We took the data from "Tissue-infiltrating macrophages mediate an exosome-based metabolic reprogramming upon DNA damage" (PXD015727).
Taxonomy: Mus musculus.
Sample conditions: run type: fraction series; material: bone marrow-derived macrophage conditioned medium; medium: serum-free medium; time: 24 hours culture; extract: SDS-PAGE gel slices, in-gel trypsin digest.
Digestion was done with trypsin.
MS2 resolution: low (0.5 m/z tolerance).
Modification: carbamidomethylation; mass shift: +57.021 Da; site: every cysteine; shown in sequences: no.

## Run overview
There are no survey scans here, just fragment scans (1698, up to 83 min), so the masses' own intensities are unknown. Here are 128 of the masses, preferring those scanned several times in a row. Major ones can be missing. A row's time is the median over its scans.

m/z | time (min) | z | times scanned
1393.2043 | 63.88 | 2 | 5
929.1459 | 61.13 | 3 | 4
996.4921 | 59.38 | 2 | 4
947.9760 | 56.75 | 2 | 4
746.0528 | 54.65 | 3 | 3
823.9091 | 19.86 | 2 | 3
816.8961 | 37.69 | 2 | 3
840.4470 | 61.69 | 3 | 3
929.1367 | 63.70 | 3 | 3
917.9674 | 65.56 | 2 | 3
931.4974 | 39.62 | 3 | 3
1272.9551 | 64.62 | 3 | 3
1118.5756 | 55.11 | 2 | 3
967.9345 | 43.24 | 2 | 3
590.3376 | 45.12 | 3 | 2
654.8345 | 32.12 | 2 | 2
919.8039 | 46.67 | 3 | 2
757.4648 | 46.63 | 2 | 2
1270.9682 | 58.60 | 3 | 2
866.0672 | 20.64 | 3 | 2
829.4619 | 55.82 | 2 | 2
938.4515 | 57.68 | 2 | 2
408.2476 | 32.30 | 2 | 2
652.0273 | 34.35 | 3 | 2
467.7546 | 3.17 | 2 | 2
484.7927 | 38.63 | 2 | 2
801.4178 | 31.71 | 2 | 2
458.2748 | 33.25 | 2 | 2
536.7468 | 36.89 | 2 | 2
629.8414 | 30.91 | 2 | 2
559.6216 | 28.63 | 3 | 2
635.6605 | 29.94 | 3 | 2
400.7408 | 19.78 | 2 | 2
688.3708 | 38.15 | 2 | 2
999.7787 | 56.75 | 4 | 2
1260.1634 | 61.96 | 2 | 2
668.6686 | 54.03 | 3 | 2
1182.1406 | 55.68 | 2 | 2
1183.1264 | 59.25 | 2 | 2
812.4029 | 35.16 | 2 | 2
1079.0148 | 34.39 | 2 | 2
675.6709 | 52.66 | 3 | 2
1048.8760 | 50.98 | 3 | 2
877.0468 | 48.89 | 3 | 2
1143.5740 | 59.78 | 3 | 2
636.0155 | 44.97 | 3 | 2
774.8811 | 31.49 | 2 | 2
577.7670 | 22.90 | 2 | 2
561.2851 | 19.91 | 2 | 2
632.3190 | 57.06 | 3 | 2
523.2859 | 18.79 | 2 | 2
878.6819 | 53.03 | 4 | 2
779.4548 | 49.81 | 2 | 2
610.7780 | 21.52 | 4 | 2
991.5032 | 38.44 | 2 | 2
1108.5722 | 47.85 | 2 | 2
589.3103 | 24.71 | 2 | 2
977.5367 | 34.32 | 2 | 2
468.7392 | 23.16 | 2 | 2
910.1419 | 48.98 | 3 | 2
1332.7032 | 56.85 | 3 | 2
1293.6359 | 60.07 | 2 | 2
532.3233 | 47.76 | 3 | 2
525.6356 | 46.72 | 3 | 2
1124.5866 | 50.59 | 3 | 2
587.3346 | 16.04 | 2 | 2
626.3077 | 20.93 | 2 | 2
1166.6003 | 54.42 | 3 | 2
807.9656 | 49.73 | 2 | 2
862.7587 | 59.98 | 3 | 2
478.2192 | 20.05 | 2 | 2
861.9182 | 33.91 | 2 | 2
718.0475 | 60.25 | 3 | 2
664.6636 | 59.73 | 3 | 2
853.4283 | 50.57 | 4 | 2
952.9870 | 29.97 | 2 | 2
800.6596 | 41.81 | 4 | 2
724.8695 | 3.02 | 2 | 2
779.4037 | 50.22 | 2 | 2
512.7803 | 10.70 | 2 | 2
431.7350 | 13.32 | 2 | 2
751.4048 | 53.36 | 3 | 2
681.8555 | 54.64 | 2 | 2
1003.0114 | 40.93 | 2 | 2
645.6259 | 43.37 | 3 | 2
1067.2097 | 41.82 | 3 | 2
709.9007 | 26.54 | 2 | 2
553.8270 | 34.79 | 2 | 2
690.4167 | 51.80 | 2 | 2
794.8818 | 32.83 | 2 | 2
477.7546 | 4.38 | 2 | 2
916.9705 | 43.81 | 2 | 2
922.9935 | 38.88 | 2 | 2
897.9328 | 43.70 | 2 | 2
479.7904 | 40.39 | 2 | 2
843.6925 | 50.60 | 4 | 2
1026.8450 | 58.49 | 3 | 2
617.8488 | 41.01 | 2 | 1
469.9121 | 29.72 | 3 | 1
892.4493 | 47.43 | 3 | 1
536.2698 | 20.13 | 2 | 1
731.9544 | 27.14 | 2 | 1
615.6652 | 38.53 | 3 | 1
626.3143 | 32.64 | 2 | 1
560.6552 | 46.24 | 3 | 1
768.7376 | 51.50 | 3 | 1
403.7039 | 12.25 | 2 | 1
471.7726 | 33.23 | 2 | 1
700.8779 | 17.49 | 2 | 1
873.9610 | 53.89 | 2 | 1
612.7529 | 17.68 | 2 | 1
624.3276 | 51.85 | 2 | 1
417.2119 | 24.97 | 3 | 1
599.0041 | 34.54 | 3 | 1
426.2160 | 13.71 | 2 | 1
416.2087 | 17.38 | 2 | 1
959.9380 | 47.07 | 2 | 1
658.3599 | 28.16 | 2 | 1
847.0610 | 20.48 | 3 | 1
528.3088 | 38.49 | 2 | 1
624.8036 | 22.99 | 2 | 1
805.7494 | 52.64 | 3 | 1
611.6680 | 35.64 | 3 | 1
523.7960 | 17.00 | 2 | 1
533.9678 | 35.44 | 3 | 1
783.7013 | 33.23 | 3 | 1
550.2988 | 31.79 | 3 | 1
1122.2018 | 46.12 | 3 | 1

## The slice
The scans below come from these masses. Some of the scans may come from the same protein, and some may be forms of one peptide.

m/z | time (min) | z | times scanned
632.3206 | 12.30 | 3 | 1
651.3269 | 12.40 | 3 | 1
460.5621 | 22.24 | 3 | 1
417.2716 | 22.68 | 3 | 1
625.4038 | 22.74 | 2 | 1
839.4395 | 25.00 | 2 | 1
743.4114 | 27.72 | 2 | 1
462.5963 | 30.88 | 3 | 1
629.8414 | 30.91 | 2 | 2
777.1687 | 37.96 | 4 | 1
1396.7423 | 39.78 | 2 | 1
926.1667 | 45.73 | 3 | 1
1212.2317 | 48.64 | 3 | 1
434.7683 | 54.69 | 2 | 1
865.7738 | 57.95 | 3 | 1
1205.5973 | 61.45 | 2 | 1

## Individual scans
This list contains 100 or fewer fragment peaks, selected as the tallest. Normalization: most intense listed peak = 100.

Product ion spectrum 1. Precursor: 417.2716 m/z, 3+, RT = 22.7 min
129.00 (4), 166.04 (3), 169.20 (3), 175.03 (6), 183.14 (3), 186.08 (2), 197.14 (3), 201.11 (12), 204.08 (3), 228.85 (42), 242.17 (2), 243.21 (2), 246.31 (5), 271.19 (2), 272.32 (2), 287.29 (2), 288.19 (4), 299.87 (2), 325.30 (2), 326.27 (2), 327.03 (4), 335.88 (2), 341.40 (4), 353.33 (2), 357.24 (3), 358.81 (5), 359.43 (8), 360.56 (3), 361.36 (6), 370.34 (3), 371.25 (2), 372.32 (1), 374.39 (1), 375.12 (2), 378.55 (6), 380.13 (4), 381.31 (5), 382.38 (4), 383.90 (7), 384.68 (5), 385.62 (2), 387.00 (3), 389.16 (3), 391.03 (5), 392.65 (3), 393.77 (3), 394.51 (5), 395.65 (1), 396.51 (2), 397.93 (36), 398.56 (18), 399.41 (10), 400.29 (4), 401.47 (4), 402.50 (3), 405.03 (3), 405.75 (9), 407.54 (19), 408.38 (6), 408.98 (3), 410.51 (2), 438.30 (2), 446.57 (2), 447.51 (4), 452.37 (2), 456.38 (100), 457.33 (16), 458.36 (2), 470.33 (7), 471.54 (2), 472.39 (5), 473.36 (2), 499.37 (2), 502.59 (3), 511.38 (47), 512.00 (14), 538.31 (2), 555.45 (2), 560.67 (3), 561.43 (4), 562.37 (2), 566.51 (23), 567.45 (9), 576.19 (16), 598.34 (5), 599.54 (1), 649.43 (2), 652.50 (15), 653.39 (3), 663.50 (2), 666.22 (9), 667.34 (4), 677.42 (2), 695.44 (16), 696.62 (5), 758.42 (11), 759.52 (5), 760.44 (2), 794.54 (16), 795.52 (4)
Best candidate: VEKLKPVPIAR [99%]
Protein: Macrophage-capping protein (Capg, Q99LB4)
Peak identities:
| m/z | ion |
|---|---|
| 456.38 | y4 |
| 511.38 | y9++ |
| 228.85 | y4++ or b2 |
| 397.93 | b7++ |
| 794.54 | b7 |
| 695.44 | b6 |
| 457.33 | y4 isotope |
| 576.19 | y10++ |
| 652.50 | y6 |
| 201.11 | a2 |
| 470.33 | b4 |
| 696.62 | b6 isotope |
| 246.31 | y2 |
| 598.34 | b5 |
| 795.52 | b7 isotope |
| 653.39 | y6 isotope |
| 357.24 | b3 |
| 599.54 | b5 isotope |

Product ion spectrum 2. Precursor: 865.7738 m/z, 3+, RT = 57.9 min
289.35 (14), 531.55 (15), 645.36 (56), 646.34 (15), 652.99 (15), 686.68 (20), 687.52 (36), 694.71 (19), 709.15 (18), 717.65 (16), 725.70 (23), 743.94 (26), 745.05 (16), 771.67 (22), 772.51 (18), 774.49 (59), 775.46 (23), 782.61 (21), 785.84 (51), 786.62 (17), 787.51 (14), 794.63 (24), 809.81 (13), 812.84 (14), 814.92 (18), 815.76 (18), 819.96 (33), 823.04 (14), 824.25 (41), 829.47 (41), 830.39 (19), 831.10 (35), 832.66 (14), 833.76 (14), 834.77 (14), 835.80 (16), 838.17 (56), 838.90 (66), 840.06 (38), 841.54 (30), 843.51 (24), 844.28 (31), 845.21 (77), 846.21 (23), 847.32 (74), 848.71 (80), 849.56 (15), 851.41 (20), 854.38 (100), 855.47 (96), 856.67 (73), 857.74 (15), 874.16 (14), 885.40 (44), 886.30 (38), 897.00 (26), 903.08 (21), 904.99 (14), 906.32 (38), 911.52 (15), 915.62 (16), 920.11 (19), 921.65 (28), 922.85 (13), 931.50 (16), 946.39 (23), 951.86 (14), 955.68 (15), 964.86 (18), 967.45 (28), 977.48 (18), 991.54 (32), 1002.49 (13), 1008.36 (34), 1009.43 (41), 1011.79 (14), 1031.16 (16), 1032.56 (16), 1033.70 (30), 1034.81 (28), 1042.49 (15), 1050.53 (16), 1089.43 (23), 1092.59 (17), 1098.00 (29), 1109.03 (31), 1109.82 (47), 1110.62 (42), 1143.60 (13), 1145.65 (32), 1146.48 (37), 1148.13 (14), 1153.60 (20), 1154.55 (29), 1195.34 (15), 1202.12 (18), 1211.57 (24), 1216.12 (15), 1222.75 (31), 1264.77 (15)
Best candidate: GKSDADLVVFLNNLTSFEDQLNR [99%]
Protein: 2'-5'-oligoadenylate synthase 1A (Oas1a, P11928)
Peak identities:
| m/z | ion |
|---|---|
| 774.49 | y6 |
| 838.17 | b16++ |
| 645.36 | y5 |
| 1109.82 | y9 |
| 885.40 | b9 |
| 687.52 | b13++ or b7 |
| 1008.36 | y8 |
| 1145.65 | b11 |
| 1222.75 | y10 |
| 1033.70 | b19++ |
| 921.65 | y7 |
| 743.94 | b14++ |
| 794.63 | b15++ |
| 775.46 | y6 isotope |
| 782.61 | y13++ |
| 1092.59 | y9-NH3 |
| 1032.56 | b10 |
| 911.52 | b17++ |
| 646.34 | y5 isotope |
| 1011.79 | y17++ |
| 289.35 | y2 |

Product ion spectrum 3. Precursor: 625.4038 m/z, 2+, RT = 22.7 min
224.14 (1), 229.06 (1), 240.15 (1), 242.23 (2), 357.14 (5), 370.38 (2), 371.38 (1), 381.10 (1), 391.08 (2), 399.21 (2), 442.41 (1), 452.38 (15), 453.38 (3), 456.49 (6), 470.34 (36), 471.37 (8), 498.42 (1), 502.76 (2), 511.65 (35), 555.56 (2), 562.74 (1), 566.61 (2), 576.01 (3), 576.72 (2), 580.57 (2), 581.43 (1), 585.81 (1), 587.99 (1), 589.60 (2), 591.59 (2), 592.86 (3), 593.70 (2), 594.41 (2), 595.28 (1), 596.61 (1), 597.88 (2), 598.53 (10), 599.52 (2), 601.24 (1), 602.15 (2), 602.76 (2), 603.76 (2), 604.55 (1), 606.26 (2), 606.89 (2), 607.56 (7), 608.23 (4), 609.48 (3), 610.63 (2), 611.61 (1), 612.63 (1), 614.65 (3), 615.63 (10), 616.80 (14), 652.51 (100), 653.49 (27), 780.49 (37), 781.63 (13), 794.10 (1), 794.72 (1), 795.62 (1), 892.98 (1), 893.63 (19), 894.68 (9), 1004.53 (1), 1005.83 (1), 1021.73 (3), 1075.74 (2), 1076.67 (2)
The same neutral mass as scan 1, at another charge and at about the same time. Recurring here: scan 1's b3, b4, b5, y4, y6, y9++ and y10++.
Best candidate: VEKLKPVPIAR [99%]
Protein: Macrophage-capping protein (Capg, Q99LB4)
Peak identities:
| m/z | ion |
|---|---|
| 652.51 | y6 |
| 780.49 | y7 |
| 470.34 | b4 |
| 511.65 | y9++ |
| 653.49 | y6 isotope |
| 893.63 | y8 |
| 452.38 | b4-H2O |
| 781.63 | y7 isotope |
| 598.53 | b5 |
| 894.68 | y8 isotope |
| 471.37 | b4 isotope |
| 456.49 | y4 |
| 357.14 | b3 |
| 576.01 | y10++ |
| 1021.73 | y9 |
| 599.52 | b5 isotope |

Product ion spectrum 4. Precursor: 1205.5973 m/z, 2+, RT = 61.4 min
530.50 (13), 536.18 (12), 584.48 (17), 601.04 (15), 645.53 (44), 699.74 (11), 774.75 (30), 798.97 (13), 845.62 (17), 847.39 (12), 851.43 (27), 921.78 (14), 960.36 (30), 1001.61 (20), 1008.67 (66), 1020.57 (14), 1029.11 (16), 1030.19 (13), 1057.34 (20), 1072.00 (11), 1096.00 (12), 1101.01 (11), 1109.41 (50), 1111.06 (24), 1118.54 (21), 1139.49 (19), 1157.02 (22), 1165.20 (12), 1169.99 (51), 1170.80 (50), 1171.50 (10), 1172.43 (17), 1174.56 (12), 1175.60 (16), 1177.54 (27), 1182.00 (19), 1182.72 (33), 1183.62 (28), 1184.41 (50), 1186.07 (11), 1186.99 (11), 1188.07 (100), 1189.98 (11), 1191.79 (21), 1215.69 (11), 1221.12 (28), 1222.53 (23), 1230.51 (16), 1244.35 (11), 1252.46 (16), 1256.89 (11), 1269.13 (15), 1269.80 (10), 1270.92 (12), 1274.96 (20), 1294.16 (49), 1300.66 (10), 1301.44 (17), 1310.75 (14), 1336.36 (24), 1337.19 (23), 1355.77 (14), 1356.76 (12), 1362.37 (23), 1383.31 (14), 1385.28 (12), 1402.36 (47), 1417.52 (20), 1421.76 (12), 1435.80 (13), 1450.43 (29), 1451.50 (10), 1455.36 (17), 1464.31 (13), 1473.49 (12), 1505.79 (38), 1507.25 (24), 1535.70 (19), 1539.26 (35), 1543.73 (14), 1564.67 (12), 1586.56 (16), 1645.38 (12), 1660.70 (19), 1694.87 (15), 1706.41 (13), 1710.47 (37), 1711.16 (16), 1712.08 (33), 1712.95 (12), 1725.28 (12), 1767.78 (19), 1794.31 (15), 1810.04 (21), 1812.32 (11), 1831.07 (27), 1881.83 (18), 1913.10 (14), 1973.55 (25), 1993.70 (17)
Compared with scan 2, the neutral mass is about 185.12 Da lighter. Recurring here: that scan's y5, y8, y9 and y10. Moved by the same mass: scan 2's b10 to 847.39 (b8 here), b11 to 960.36 (b9 here).
Best candidate: SDADLVVFLNNLTSFEDQLNR [99%]
Protein: 2'-5'-oligoadenylate synthase 1A (Oas1a, P11928)
Peak identities:
| m/z | ion |
|---|---|
| 1008.67 | y8 |
| 1109.41 | y9 |
| 1402.36 | b13 |
| 645.53 | y5 |
| 1710.47 | y14 |
| 960.36 | b9 |
| 1450.43 | y12 |
| 1336.36 | y11 |
| 1337.19 | y11 isotope |
| 1222.53 | y10 |
| 1057.34 | b10-NH3 |
| 1301.44 | b12 |
| 601.04 | b6 |
| 847.39 | b8 |
| 1171.50 | b11-NH3 |
| 1451.50 | y12 isotope |

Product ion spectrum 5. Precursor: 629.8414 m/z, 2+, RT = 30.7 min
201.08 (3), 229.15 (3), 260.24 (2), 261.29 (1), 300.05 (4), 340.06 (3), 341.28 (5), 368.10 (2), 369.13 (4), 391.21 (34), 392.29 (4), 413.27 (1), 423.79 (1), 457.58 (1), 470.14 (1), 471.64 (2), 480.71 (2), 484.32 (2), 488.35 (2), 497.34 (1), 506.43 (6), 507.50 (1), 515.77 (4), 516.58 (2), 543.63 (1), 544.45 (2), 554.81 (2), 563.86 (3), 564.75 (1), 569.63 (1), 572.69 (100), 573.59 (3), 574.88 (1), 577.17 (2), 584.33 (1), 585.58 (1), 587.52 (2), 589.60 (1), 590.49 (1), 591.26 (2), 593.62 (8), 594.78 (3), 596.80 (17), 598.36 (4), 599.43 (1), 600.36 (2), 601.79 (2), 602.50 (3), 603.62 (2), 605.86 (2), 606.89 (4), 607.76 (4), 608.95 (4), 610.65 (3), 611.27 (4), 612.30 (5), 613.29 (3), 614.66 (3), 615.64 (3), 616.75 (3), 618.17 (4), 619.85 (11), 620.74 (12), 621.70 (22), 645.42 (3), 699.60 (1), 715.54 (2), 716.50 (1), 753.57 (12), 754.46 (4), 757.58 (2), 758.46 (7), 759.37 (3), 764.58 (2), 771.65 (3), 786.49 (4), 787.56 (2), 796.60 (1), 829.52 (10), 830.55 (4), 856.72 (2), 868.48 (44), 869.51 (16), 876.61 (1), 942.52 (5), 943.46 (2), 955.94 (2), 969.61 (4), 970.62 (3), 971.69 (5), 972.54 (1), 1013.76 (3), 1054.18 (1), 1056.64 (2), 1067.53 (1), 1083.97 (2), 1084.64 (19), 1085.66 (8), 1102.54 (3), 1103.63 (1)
Best candidate: DLALAIRDSER [99%]
Protein: Macrophage-capping protein (Capg, Q99LB4)
Peak identities:
| m/z | ion |
|---|---|
| 572.69 | y10++ |
| 868.48 | b8 |
| 391.21 | y3 |
| 621.70 | precursor-NH3++ |
| 1084.64 | b10 |
| 869.51 | b8 isotope |
| 620.74 | precursor-H2O++ |
| 753.57 | b7 |
| 829.52 | y7-NH3 |
| 1085.66 | b10 isotope |
| 758.46 | y6-NH3 |
| 506.43 | y4 |
| 942.52 | y8-NH3 |
| 300.05 | b3 |
| 392.29 | y3 isotope |
| 830.55 | y7-NH3 isotope |
| 754.46 | b7 isotope |
| 759.37 | y6-NH3 isotope |
| 645.42 | y5-NH3 |
| 201.08 | a2 |
| 229.15 | b2 |
| 484.32 | b5 |
| 943.46 | y8-NH3 isotope |
| 507.50 | y4 isotope |

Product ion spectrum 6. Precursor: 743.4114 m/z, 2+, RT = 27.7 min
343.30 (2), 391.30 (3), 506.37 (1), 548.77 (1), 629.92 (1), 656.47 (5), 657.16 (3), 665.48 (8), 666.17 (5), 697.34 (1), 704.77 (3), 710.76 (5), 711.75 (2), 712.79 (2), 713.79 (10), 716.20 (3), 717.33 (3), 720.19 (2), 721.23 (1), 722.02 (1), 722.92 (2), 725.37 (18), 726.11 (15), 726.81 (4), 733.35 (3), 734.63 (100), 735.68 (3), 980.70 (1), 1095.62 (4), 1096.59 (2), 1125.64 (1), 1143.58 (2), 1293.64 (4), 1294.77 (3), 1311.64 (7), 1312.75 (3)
Compared with scan 5, this peptide measures about 227.14 Da heavier. Shared peaks include that scan's y3. Moved by the same mass: that scan's b8 to 1095.62 (b10 here), b10 to 1311.64 (b12 here).
Best candidate: ARDLALAIRDSER [99%]
Protein: Macrophage-capping protein (Capg, Q99LB4)
Peak identities:
| m/z | ion |
|---|---|
| 734.63 | precursor-H2O++ |
| 1311.64 | b12 |
| 656.47 | b12++ |
| 1095.62 | b10 |
| 1293.64 | b12-H2O |
| 391.30 | y3 |
| 1312.75 | b12 isotope |
| 1143.58 | y10 |
| 343.30 | b3 |
| 1096.59 | b10 isotope |
| 1125.64 | y10-H2O |

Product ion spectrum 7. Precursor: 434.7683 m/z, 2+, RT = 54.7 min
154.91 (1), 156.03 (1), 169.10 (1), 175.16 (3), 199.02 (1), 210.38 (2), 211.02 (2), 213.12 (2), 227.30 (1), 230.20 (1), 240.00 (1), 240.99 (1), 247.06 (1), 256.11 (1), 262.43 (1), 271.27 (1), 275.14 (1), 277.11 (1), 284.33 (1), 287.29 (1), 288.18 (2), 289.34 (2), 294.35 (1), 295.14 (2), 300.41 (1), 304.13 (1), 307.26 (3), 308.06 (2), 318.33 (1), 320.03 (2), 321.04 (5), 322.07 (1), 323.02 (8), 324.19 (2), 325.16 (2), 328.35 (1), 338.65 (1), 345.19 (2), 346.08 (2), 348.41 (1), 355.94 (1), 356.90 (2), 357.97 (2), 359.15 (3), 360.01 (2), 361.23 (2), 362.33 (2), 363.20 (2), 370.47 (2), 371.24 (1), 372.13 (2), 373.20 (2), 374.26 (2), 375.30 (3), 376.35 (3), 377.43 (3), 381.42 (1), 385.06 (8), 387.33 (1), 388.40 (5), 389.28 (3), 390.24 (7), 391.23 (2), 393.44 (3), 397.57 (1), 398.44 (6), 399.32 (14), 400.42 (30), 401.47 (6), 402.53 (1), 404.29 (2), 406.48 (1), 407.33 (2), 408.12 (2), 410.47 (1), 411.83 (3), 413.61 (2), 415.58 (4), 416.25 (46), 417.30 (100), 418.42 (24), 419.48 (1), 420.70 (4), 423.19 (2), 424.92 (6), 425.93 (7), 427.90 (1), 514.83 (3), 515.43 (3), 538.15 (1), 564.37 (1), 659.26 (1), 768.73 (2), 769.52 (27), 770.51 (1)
Best candidate: unassigned

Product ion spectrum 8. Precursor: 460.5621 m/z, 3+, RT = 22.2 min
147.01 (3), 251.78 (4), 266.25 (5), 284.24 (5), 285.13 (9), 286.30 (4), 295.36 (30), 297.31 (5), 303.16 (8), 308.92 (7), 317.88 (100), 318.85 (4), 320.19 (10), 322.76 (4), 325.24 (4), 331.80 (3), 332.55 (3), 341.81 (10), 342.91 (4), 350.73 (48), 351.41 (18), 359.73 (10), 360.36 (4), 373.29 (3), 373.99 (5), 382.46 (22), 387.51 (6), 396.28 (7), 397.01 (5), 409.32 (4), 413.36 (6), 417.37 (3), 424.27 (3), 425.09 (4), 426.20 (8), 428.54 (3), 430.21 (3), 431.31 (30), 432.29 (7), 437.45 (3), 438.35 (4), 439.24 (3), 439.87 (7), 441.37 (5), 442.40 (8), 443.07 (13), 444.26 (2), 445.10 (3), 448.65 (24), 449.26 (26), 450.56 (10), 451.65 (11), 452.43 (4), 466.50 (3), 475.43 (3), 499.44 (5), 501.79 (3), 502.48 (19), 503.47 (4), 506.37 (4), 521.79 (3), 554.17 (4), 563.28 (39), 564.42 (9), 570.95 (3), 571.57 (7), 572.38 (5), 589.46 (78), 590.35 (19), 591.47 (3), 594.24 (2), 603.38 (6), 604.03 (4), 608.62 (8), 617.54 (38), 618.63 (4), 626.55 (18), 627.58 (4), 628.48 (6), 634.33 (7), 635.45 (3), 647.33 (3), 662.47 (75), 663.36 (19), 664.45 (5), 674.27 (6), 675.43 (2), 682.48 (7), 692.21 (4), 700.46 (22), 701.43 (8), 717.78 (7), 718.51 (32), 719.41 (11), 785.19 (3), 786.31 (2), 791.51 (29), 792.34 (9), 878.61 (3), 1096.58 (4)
Best candidate: YREGGVESAFHK [99%]
Protein: Macrophage-capping protein (Capg, Q99LB4)
Peak identities:
| m/z | ion |
|---|---|
| 589.46 | y5 |
| 662.47 | b6 |
| 563.28 | b5 |
| 617.54 | b11++ |
| 718.51 | y6 |
| 295.36 | y5++ |
| 431.31 | y3 or b3-H2O |
| 791.51 | b7 |
| 449.26 | b3 |
| 700.46 | y6-H2O |
| 663.36 | b6 isotope |
| 502.48 | y4 |
| 590.35 | y5 isotope |
| 719.41 | y6 isotope |
| 359.73 | y6++ |
| 320.19 | b2 |
| 564.42 | b5 isotope |
| 792.34 | b7 isotope |
| 701.43 | y6-H2O isotope |
| 396.28 | b7++ |
| 439.87 | b8++ |
| 413.36 | y3-H2O |
| 284.24 | y2 |
| 266.25 | y2-H2O |
| 503.47 | y4 isotope |
| 1096.58 | b10 |
| 409.32 | y7++ |
| 506.37 | b4 |
| 331.80 | b6++ |
| 475.43 | b9++ |
| 878.61 | b8 |

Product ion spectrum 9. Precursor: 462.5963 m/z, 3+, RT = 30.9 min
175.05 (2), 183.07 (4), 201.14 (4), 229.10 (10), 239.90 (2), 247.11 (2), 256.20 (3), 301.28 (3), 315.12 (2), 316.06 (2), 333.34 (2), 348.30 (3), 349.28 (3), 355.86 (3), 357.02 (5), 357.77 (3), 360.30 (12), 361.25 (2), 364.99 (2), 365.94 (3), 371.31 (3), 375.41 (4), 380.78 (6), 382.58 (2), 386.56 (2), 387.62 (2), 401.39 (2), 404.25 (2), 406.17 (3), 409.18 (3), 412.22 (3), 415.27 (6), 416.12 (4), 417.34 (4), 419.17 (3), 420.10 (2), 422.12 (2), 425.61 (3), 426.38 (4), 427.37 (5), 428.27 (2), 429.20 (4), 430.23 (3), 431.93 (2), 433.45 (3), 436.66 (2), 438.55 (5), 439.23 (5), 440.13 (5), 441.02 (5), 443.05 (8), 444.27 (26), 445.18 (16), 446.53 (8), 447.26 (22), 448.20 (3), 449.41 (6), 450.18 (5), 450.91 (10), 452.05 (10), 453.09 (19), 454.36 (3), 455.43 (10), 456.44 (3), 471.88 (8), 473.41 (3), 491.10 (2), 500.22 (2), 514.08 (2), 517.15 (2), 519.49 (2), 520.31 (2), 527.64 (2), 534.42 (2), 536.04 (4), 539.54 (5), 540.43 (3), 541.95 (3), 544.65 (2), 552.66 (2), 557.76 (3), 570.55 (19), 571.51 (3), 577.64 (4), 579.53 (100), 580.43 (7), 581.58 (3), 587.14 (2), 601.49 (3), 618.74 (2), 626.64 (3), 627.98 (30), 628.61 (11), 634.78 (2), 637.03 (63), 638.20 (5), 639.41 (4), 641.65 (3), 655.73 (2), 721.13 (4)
Best candidate: IDSQLVEKLGQR [99%]
Protein: Transcobalamin-2 (Tcn2, O88968)
Peak identities:
| m/z | ion |
|---|---|
| 579.53 | y10++ |
| 637.03 | y11++ |
| 627.98 | y11-H2O++ |
| 444.27 | b4 |
| 570.55 | y10-H2O++ |
| 360.30 | y3 |
| 455.43 | y4-H2O |
| 229.10 | b2 |
| 471.88 | y8++ |
| 456.44 | y4-H2O isotope |
| 601.49 | y5 |
| 473.41 | y4 |
| 361.25 | y3 isotope |

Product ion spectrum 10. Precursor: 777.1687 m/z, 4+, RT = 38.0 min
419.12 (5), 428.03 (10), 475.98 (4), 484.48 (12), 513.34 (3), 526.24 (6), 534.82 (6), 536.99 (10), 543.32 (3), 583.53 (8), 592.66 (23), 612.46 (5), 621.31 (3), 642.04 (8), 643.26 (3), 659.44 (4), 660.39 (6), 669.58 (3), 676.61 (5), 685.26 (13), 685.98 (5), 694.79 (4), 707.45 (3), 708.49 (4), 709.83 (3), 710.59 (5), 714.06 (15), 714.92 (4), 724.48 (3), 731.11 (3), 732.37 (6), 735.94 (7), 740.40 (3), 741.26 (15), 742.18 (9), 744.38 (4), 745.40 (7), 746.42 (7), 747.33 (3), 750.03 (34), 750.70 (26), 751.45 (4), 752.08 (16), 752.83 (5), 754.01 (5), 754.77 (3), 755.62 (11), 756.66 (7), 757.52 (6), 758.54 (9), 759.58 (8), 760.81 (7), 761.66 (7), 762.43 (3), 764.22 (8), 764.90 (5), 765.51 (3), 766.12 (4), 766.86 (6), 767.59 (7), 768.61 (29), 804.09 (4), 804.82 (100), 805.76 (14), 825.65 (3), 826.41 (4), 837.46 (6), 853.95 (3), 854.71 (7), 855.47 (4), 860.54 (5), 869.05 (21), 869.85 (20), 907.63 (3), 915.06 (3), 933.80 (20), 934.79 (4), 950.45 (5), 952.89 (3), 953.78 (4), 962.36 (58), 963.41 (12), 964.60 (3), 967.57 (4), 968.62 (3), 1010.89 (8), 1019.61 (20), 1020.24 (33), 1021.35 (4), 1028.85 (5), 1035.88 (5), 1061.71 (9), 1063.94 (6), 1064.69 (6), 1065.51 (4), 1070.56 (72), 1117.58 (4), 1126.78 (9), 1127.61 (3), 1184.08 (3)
Best candidate: QGKAQVEIITDGEEPAEM[Oxidation]IQVLGPKPALK [99%]
Protein: Macrophage-capping protein (Capg, Q99LB4)
Peak identities:
| m/z | ion |
|---|---|
| 804.82 | y15++ |
| 962.36 | y18++ |
| 750.03 | b14++ |
| 592.66 | b11++ |
| 869.05 | y16++ |
| 1019.61 | y19++ or b19-H2O++ |
| 933.80 | y17++ |
| 714.06 | y20+++ |
| 685.26 | b13++ |
| 484.48 | b9++ |
| 428.03 | b8++ or y4 |
| 536.99 | y15+++ |
| 1126.78 | y21++ |
| 642.04 | y18+++ |
| 710.59 | y7 |
| 967.57 | b9 |
| 968.62 | b9 isotope |
| 513.34 | b5 |

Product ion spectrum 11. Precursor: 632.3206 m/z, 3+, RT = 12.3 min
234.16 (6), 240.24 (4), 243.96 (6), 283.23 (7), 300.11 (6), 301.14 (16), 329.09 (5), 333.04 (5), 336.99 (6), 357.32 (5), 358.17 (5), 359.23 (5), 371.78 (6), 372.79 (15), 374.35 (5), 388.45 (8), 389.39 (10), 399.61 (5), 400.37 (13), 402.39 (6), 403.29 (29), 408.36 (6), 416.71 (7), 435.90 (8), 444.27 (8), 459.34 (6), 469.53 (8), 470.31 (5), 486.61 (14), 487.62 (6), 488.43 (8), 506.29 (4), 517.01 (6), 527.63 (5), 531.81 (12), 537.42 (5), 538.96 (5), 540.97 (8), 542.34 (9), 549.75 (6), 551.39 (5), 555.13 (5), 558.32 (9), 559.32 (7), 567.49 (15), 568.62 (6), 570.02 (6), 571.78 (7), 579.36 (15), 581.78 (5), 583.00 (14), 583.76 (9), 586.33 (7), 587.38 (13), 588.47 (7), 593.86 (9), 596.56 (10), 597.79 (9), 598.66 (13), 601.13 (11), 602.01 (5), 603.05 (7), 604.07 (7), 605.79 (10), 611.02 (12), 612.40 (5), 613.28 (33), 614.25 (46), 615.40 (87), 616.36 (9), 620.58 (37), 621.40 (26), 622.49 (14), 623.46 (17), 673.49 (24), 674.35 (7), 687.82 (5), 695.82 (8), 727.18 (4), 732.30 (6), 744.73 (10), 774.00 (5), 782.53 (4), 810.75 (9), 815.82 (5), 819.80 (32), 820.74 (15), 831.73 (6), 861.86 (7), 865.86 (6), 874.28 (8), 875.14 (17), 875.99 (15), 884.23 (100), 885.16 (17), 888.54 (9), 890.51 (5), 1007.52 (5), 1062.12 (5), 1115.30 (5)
Best candidate: KEGTGSTATSSGSAGGAVGKGK [99%]
Protein: Eukaryotic translation initiation factor 3 subunit H (Eif3h, Q91WK2)
Peak identities:
| m/z | ion |
|---|---|
| 884.23 | y21++ |
| 819.80 | y20++ |
| 673.49 | y8 |
| 875.14 | b21++ or y21-H2O++ |
| 567.49 | b13-H2O++ |
| 372.79 | y9++ |
| 531.81 | y13++ |
| 389.39 | y4 |
| 542.34 | y6-NH3 or b6-H2O |
| 888.54 | y11 |
| 435.90 | y11-H2O++ |
| 674.35 | y8 isotope |
| 732.30 | b8 |
| 1007.52 | b11 |

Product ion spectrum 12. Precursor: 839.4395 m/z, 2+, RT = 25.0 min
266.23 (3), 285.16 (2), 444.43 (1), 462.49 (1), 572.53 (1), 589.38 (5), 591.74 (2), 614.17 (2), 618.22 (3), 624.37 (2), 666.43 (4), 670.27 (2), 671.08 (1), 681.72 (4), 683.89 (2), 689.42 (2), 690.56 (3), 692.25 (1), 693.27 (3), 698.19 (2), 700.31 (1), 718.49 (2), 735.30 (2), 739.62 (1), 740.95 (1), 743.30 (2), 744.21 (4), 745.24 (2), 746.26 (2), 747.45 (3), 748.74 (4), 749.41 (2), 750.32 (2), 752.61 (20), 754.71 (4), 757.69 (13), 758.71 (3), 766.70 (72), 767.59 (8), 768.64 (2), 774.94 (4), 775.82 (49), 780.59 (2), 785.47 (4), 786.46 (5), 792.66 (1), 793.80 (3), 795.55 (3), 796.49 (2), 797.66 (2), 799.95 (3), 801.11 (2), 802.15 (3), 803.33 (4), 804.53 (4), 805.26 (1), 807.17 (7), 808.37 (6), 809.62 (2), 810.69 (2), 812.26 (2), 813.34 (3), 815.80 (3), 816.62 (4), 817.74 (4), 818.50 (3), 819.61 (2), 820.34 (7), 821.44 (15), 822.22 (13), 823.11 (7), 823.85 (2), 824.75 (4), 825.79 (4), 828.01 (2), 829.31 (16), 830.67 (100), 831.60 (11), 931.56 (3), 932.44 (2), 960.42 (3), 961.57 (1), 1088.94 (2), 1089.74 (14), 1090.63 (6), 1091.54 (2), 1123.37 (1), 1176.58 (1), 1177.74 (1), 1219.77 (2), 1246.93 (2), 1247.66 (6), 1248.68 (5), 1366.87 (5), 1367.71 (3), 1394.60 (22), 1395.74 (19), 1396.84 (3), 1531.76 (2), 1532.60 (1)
Against scan 8, the neutral mass is about 298.20 Da heavier. Shared peaks include scan 8's y5 and y6. Moved by the same mass: that scan's b3 to 747.45 (b6 here), b4 to 804.53 (b7 here), b6 to 960.42 (b9 here), b7 to 1089.74 (b10 here), b10 to 1394.60 (b13 here).
Best candidate: GLKYREGGVESAFHK [99%]
Protein: Macrophage-capping protein (Capg, Q99LB4)
Peak identities:
| m/z | ion |
|---|---|
| 830.67 | precursor-H2O++ |
| 766.70 | b14++ |
| 1394.60 | b13 |
| 1395.74 | b13 isotope |
| 1089.74 | b10 |
| 757.69 | b14-H2O++ |
| 1247.66 | b12 |
| 1090.63 | b10 isotope |
| 1248.68 | b12 isotope |
| 589.38 | y5 |
| 786.46 | b7-H2O |
| 804.53 | b7 |
| 960.42 | b9 |
| 690.56 | y12++ |
| 747.45 | b6 |
| 266.23 | y2-H2O |
| 931.56 | y9 |
| 1531.76 | b14 |
| 718.49 | y6 |
| 932.44 | y9 isotope |
| 961.57 | b9 isotope |
| 1532.60 | b14 isotope |

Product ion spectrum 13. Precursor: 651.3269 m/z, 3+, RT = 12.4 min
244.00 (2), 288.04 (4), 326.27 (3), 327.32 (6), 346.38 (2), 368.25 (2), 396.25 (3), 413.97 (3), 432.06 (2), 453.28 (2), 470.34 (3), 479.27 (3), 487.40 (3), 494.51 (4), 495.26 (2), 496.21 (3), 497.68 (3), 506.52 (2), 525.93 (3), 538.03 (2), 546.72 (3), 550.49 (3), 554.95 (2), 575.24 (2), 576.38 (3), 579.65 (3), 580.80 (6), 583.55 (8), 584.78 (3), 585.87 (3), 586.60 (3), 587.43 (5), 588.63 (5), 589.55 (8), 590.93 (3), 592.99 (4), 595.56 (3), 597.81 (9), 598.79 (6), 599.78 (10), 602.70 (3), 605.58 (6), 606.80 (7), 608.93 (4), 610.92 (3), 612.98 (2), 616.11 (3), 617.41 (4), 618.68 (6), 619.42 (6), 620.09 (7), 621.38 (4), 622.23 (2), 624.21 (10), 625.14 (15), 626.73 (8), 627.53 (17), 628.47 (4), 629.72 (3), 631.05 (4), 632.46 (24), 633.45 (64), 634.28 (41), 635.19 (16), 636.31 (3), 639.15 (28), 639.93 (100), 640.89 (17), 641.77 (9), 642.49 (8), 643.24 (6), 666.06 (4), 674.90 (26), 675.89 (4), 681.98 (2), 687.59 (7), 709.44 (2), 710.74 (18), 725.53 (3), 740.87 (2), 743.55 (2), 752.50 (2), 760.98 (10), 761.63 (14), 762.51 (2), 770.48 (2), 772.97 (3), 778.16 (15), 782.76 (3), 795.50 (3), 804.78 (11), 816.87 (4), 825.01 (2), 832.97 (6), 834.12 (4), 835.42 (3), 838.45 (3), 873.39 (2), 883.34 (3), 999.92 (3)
Best candidate: EGTGSTATSSGSAGGAVGKGKGK [90%]
Protein: Eukaryotic translation initiation factor 3 subunit H (Eif3h, Q91WK2)
Peak identities:
| m/z | ion |
|---|---|
| 639.93 | b16++ |
| 674.90 | y16++ |
| 710.74 | y17++ |
| 804.78 | y19++ |
| 624.21 | y15++ |
| 760.98 | y18++ |
| 589.55 | y21+++ |

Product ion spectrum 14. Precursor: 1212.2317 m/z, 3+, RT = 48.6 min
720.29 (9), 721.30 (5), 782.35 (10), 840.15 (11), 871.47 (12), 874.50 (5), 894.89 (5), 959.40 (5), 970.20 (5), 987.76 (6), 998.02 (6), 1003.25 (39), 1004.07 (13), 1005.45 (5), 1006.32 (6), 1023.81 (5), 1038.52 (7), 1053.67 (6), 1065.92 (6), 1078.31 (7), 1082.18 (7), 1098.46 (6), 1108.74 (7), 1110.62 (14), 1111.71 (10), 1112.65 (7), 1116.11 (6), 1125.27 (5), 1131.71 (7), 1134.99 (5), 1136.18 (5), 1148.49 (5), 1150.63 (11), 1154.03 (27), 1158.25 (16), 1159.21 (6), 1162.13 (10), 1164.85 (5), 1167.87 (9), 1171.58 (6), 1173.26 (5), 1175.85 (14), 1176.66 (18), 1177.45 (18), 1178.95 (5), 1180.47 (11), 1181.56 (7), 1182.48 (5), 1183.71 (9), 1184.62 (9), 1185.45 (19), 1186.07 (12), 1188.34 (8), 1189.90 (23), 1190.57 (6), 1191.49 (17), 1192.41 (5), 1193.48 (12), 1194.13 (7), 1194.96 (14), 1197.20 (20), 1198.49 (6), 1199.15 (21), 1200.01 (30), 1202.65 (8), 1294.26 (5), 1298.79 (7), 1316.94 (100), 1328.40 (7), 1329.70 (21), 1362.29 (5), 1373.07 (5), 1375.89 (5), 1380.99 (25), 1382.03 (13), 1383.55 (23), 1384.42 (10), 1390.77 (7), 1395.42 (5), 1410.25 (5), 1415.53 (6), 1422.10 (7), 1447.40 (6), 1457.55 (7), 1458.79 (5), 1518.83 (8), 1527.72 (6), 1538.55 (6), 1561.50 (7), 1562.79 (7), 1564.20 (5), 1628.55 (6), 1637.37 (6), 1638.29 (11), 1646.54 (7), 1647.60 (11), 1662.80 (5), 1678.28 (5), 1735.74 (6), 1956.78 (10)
Best candidate: GWVPASYLEPLDSPDEAEDPDPNYAGEPYVTIK [90%]
Protein: Neutrophil cytosol factor 1 (Ncf1, Q09014)
Peak identities:
| m/z | ion |
|---|---|
| 1316.94 | y24++ |
| 1003.25 | b9 |
| 1154.03 | y21++ |
| 1380.99 | y25++ |
| 1329.70 | b24++ |
| 1191.49 | b22++ |
| 1110.62 | y20++ |
| 1004.07 | b9 isotope |
| 840.15 | y15++ |
| 1956.78 | b18 |
| 782.35 | y14++ |
| 720.29 | y6 |
| 1202.65 | y22-H2O++ |
| 1562.79 | y28++ |
| 721.30 | y6 isotope |
| 874.50 | b8 |

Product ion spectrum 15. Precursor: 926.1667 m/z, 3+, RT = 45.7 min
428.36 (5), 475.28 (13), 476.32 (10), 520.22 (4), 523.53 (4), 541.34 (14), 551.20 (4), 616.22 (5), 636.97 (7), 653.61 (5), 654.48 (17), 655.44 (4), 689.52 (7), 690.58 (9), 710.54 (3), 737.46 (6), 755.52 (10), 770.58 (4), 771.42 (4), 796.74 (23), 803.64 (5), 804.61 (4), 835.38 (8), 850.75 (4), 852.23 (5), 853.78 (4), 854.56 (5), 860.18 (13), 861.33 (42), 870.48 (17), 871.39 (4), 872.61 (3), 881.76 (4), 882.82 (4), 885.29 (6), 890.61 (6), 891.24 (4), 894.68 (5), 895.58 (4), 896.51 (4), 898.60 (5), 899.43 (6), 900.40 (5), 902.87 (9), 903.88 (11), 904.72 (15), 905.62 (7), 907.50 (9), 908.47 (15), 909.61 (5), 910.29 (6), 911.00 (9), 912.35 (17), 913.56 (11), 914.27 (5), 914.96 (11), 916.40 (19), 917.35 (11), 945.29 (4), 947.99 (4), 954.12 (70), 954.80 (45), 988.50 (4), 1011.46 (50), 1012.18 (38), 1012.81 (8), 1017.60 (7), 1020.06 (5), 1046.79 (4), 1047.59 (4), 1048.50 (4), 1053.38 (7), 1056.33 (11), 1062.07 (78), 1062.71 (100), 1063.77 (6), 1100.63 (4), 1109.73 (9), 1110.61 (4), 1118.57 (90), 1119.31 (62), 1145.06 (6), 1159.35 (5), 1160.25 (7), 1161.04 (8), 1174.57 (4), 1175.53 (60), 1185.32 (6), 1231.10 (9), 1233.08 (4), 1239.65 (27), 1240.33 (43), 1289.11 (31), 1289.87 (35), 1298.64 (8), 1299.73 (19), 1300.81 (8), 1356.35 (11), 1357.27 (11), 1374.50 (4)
Best candidate: AQVEIITDGEEPAEMIQVLGPKPALK [90%]
Protein: Macrophage-capping protein (Capg, Q99LB4)
Peak identities:
| m/z | ion |
|---|---|
| 1118.57 | y21++ |
| 1062.07 | y20++ |
| 954.12 | y18++ |
| 1175.53 | y22++ or b22++ |
| 1011.46 | y19++ |
| 861.33 | y16++ |
| 1289.11 | y24++ |
| 1239.65 | y23++ |
| 796.74 | y15++ |
| 654.48 | b6 |
| 870.48 | b8 |
| 904.72 | y9-H2O |
| 541.34 | b5 |
| 860.18 | y24+++ |
| 755.52 | b7 |
| 1109.73 | y21-H2O++ |
| 902.87 | y25+++ |
| 737.46 | b7-H2O |
| 653.61 | y6 |
| 871.39 | b8 isotope |
| 655.44 | b6 isotope |
| 710.54 | y7 |

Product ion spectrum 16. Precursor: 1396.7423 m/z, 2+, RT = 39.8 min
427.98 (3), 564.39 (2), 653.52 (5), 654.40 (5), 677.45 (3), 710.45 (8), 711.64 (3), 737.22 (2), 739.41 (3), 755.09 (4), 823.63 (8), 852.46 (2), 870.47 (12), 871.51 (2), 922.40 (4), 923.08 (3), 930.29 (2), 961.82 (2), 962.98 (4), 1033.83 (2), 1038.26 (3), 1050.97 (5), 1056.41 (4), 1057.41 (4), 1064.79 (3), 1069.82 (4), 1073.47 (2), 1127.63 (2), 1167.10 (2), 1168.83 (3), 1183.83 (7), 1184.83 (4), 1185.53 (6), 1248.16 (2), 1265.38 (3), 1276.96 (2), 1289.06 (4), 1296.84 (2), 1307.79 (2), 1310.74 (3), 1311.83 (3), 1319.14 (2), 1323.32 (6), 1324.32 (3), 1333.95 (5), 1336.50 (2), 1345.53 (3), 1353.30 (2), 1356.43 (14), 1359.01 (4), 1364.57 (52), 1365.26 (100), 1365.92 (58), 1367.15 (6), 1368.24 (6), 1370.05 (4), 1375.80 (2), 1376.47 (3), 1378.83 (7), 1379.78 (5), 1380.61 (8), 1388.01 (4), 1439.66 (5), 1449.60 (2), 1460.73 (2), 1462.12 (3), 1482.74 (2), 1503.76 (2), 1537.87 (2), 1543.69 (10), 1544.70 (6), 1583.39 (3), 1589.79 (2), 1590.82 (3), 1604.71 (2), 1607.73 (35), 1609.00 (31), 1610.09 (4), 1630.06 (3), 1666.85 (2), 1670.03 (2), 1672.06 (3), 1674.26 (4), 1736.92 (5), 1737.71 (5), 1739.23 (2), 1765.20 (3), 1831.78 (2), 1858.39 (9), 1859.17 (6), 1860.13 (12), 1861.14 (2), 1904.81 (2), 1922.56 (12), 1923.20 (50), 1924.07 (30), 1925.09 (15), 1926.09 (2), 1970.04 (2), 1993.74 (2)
Against scan 15, this peptide measures about 15.99 Da heavier. Shared peaks include scan 15's b8, y6 and y7.
Best candidate: AQVEIITDGEEPAEM[Oxidation]IQVLGPKPALK [99%]
Protein: Macrophage-capping protein (Capg, Q99LB4)
Peak identities:
| m/z | ion |
|---|---|
| 1923.20 | y18 |
| 1607.73 | y15 |
| 1924.07 | y18 isotope |
| 870.47 | b8 |
| 823.63 | y8 |
| 710.45 | y7 |
| 1185.53 | b11 |
| 653.52 | y6 |
| 1736.92 | y16 |
| 1056.41 | b10 |
| 711.64 | y7 isotope |
| 1310.74 | y12 |
| 1590.82 | y15-NH3 |
| 1336.50 | b13-NH3 |
| 1970.04 | b18 |
| 871.51 | b8 isotope |
| 852.46 | b8-H2O |
| 1482.74 | b14 |

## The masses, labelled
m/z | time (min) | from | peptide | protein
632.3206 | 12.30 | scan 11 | KEGTGSTATSSGSAGGAVGKGK | Eif3h
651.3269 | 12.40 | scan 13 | EGTGSTATSSGSAGGAVGKGKGK | Eif3h
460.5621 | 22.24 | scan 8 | YREGGVESAFHK | Capg
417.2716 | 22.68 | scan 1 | VEKLKPVPIAR | Capg
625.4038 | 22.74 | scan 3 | VEKLKPVPIAR | Capg
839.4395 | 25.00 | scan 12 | GLKYREGGVESAFHK | Capg
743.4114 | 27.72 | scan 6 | ARDLALAIRDSER | Capg
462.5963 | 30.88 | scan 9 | IDSQLVEKLGQR | Tcn2
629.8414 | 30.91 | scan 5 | DLALAIRDSER | Capg
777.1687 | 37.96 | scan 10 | QGKAQVEIITDGEEPAEM[Oxidation]IQVLGPKPALK | Capg
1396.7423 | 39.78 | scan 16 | AQVEIITDGEEPAEM[Oxidation]IQVLGPKPALK | Capg
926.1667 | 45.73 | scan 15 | AQVEIITDGEEPAEMIQVLGPKPALK | Capg
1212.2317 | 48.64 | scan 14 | GWVPASYLEPLDSPDEAEDPDPNYAGEPYVTIK | Ncf1
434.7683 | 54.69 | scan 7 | unassigned | -
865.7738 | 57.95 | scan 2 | GKSDADLVVFLNNLTSFEDQLNR | Oas1a
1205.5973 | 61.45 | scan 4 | SDADLVVFLNNLTSFEDQLNR | Oas1a

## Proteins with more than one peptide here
- Scans 1, 3, 5, 6, 8, 10, 12, 15 and 16: 7 peptides of Macrophage-capping protein (Capg, Q99LB4). These scans cover residues 26-36, 113-127 and 191-232 of its 349 residues.
- Scans 2 and 4: 2 peptides of 2'-5'-oligoadenylate synthase 1A (Oas1a, P11928). These scans cover residues 73-95 of its 367 residues.
- Scans 11 and 13: 2 peptides of Eukaryotic translation initiation factor 3 subunit H (Eif3h, Q91WK2). These scans cover residues 5-28 of its 352 residues.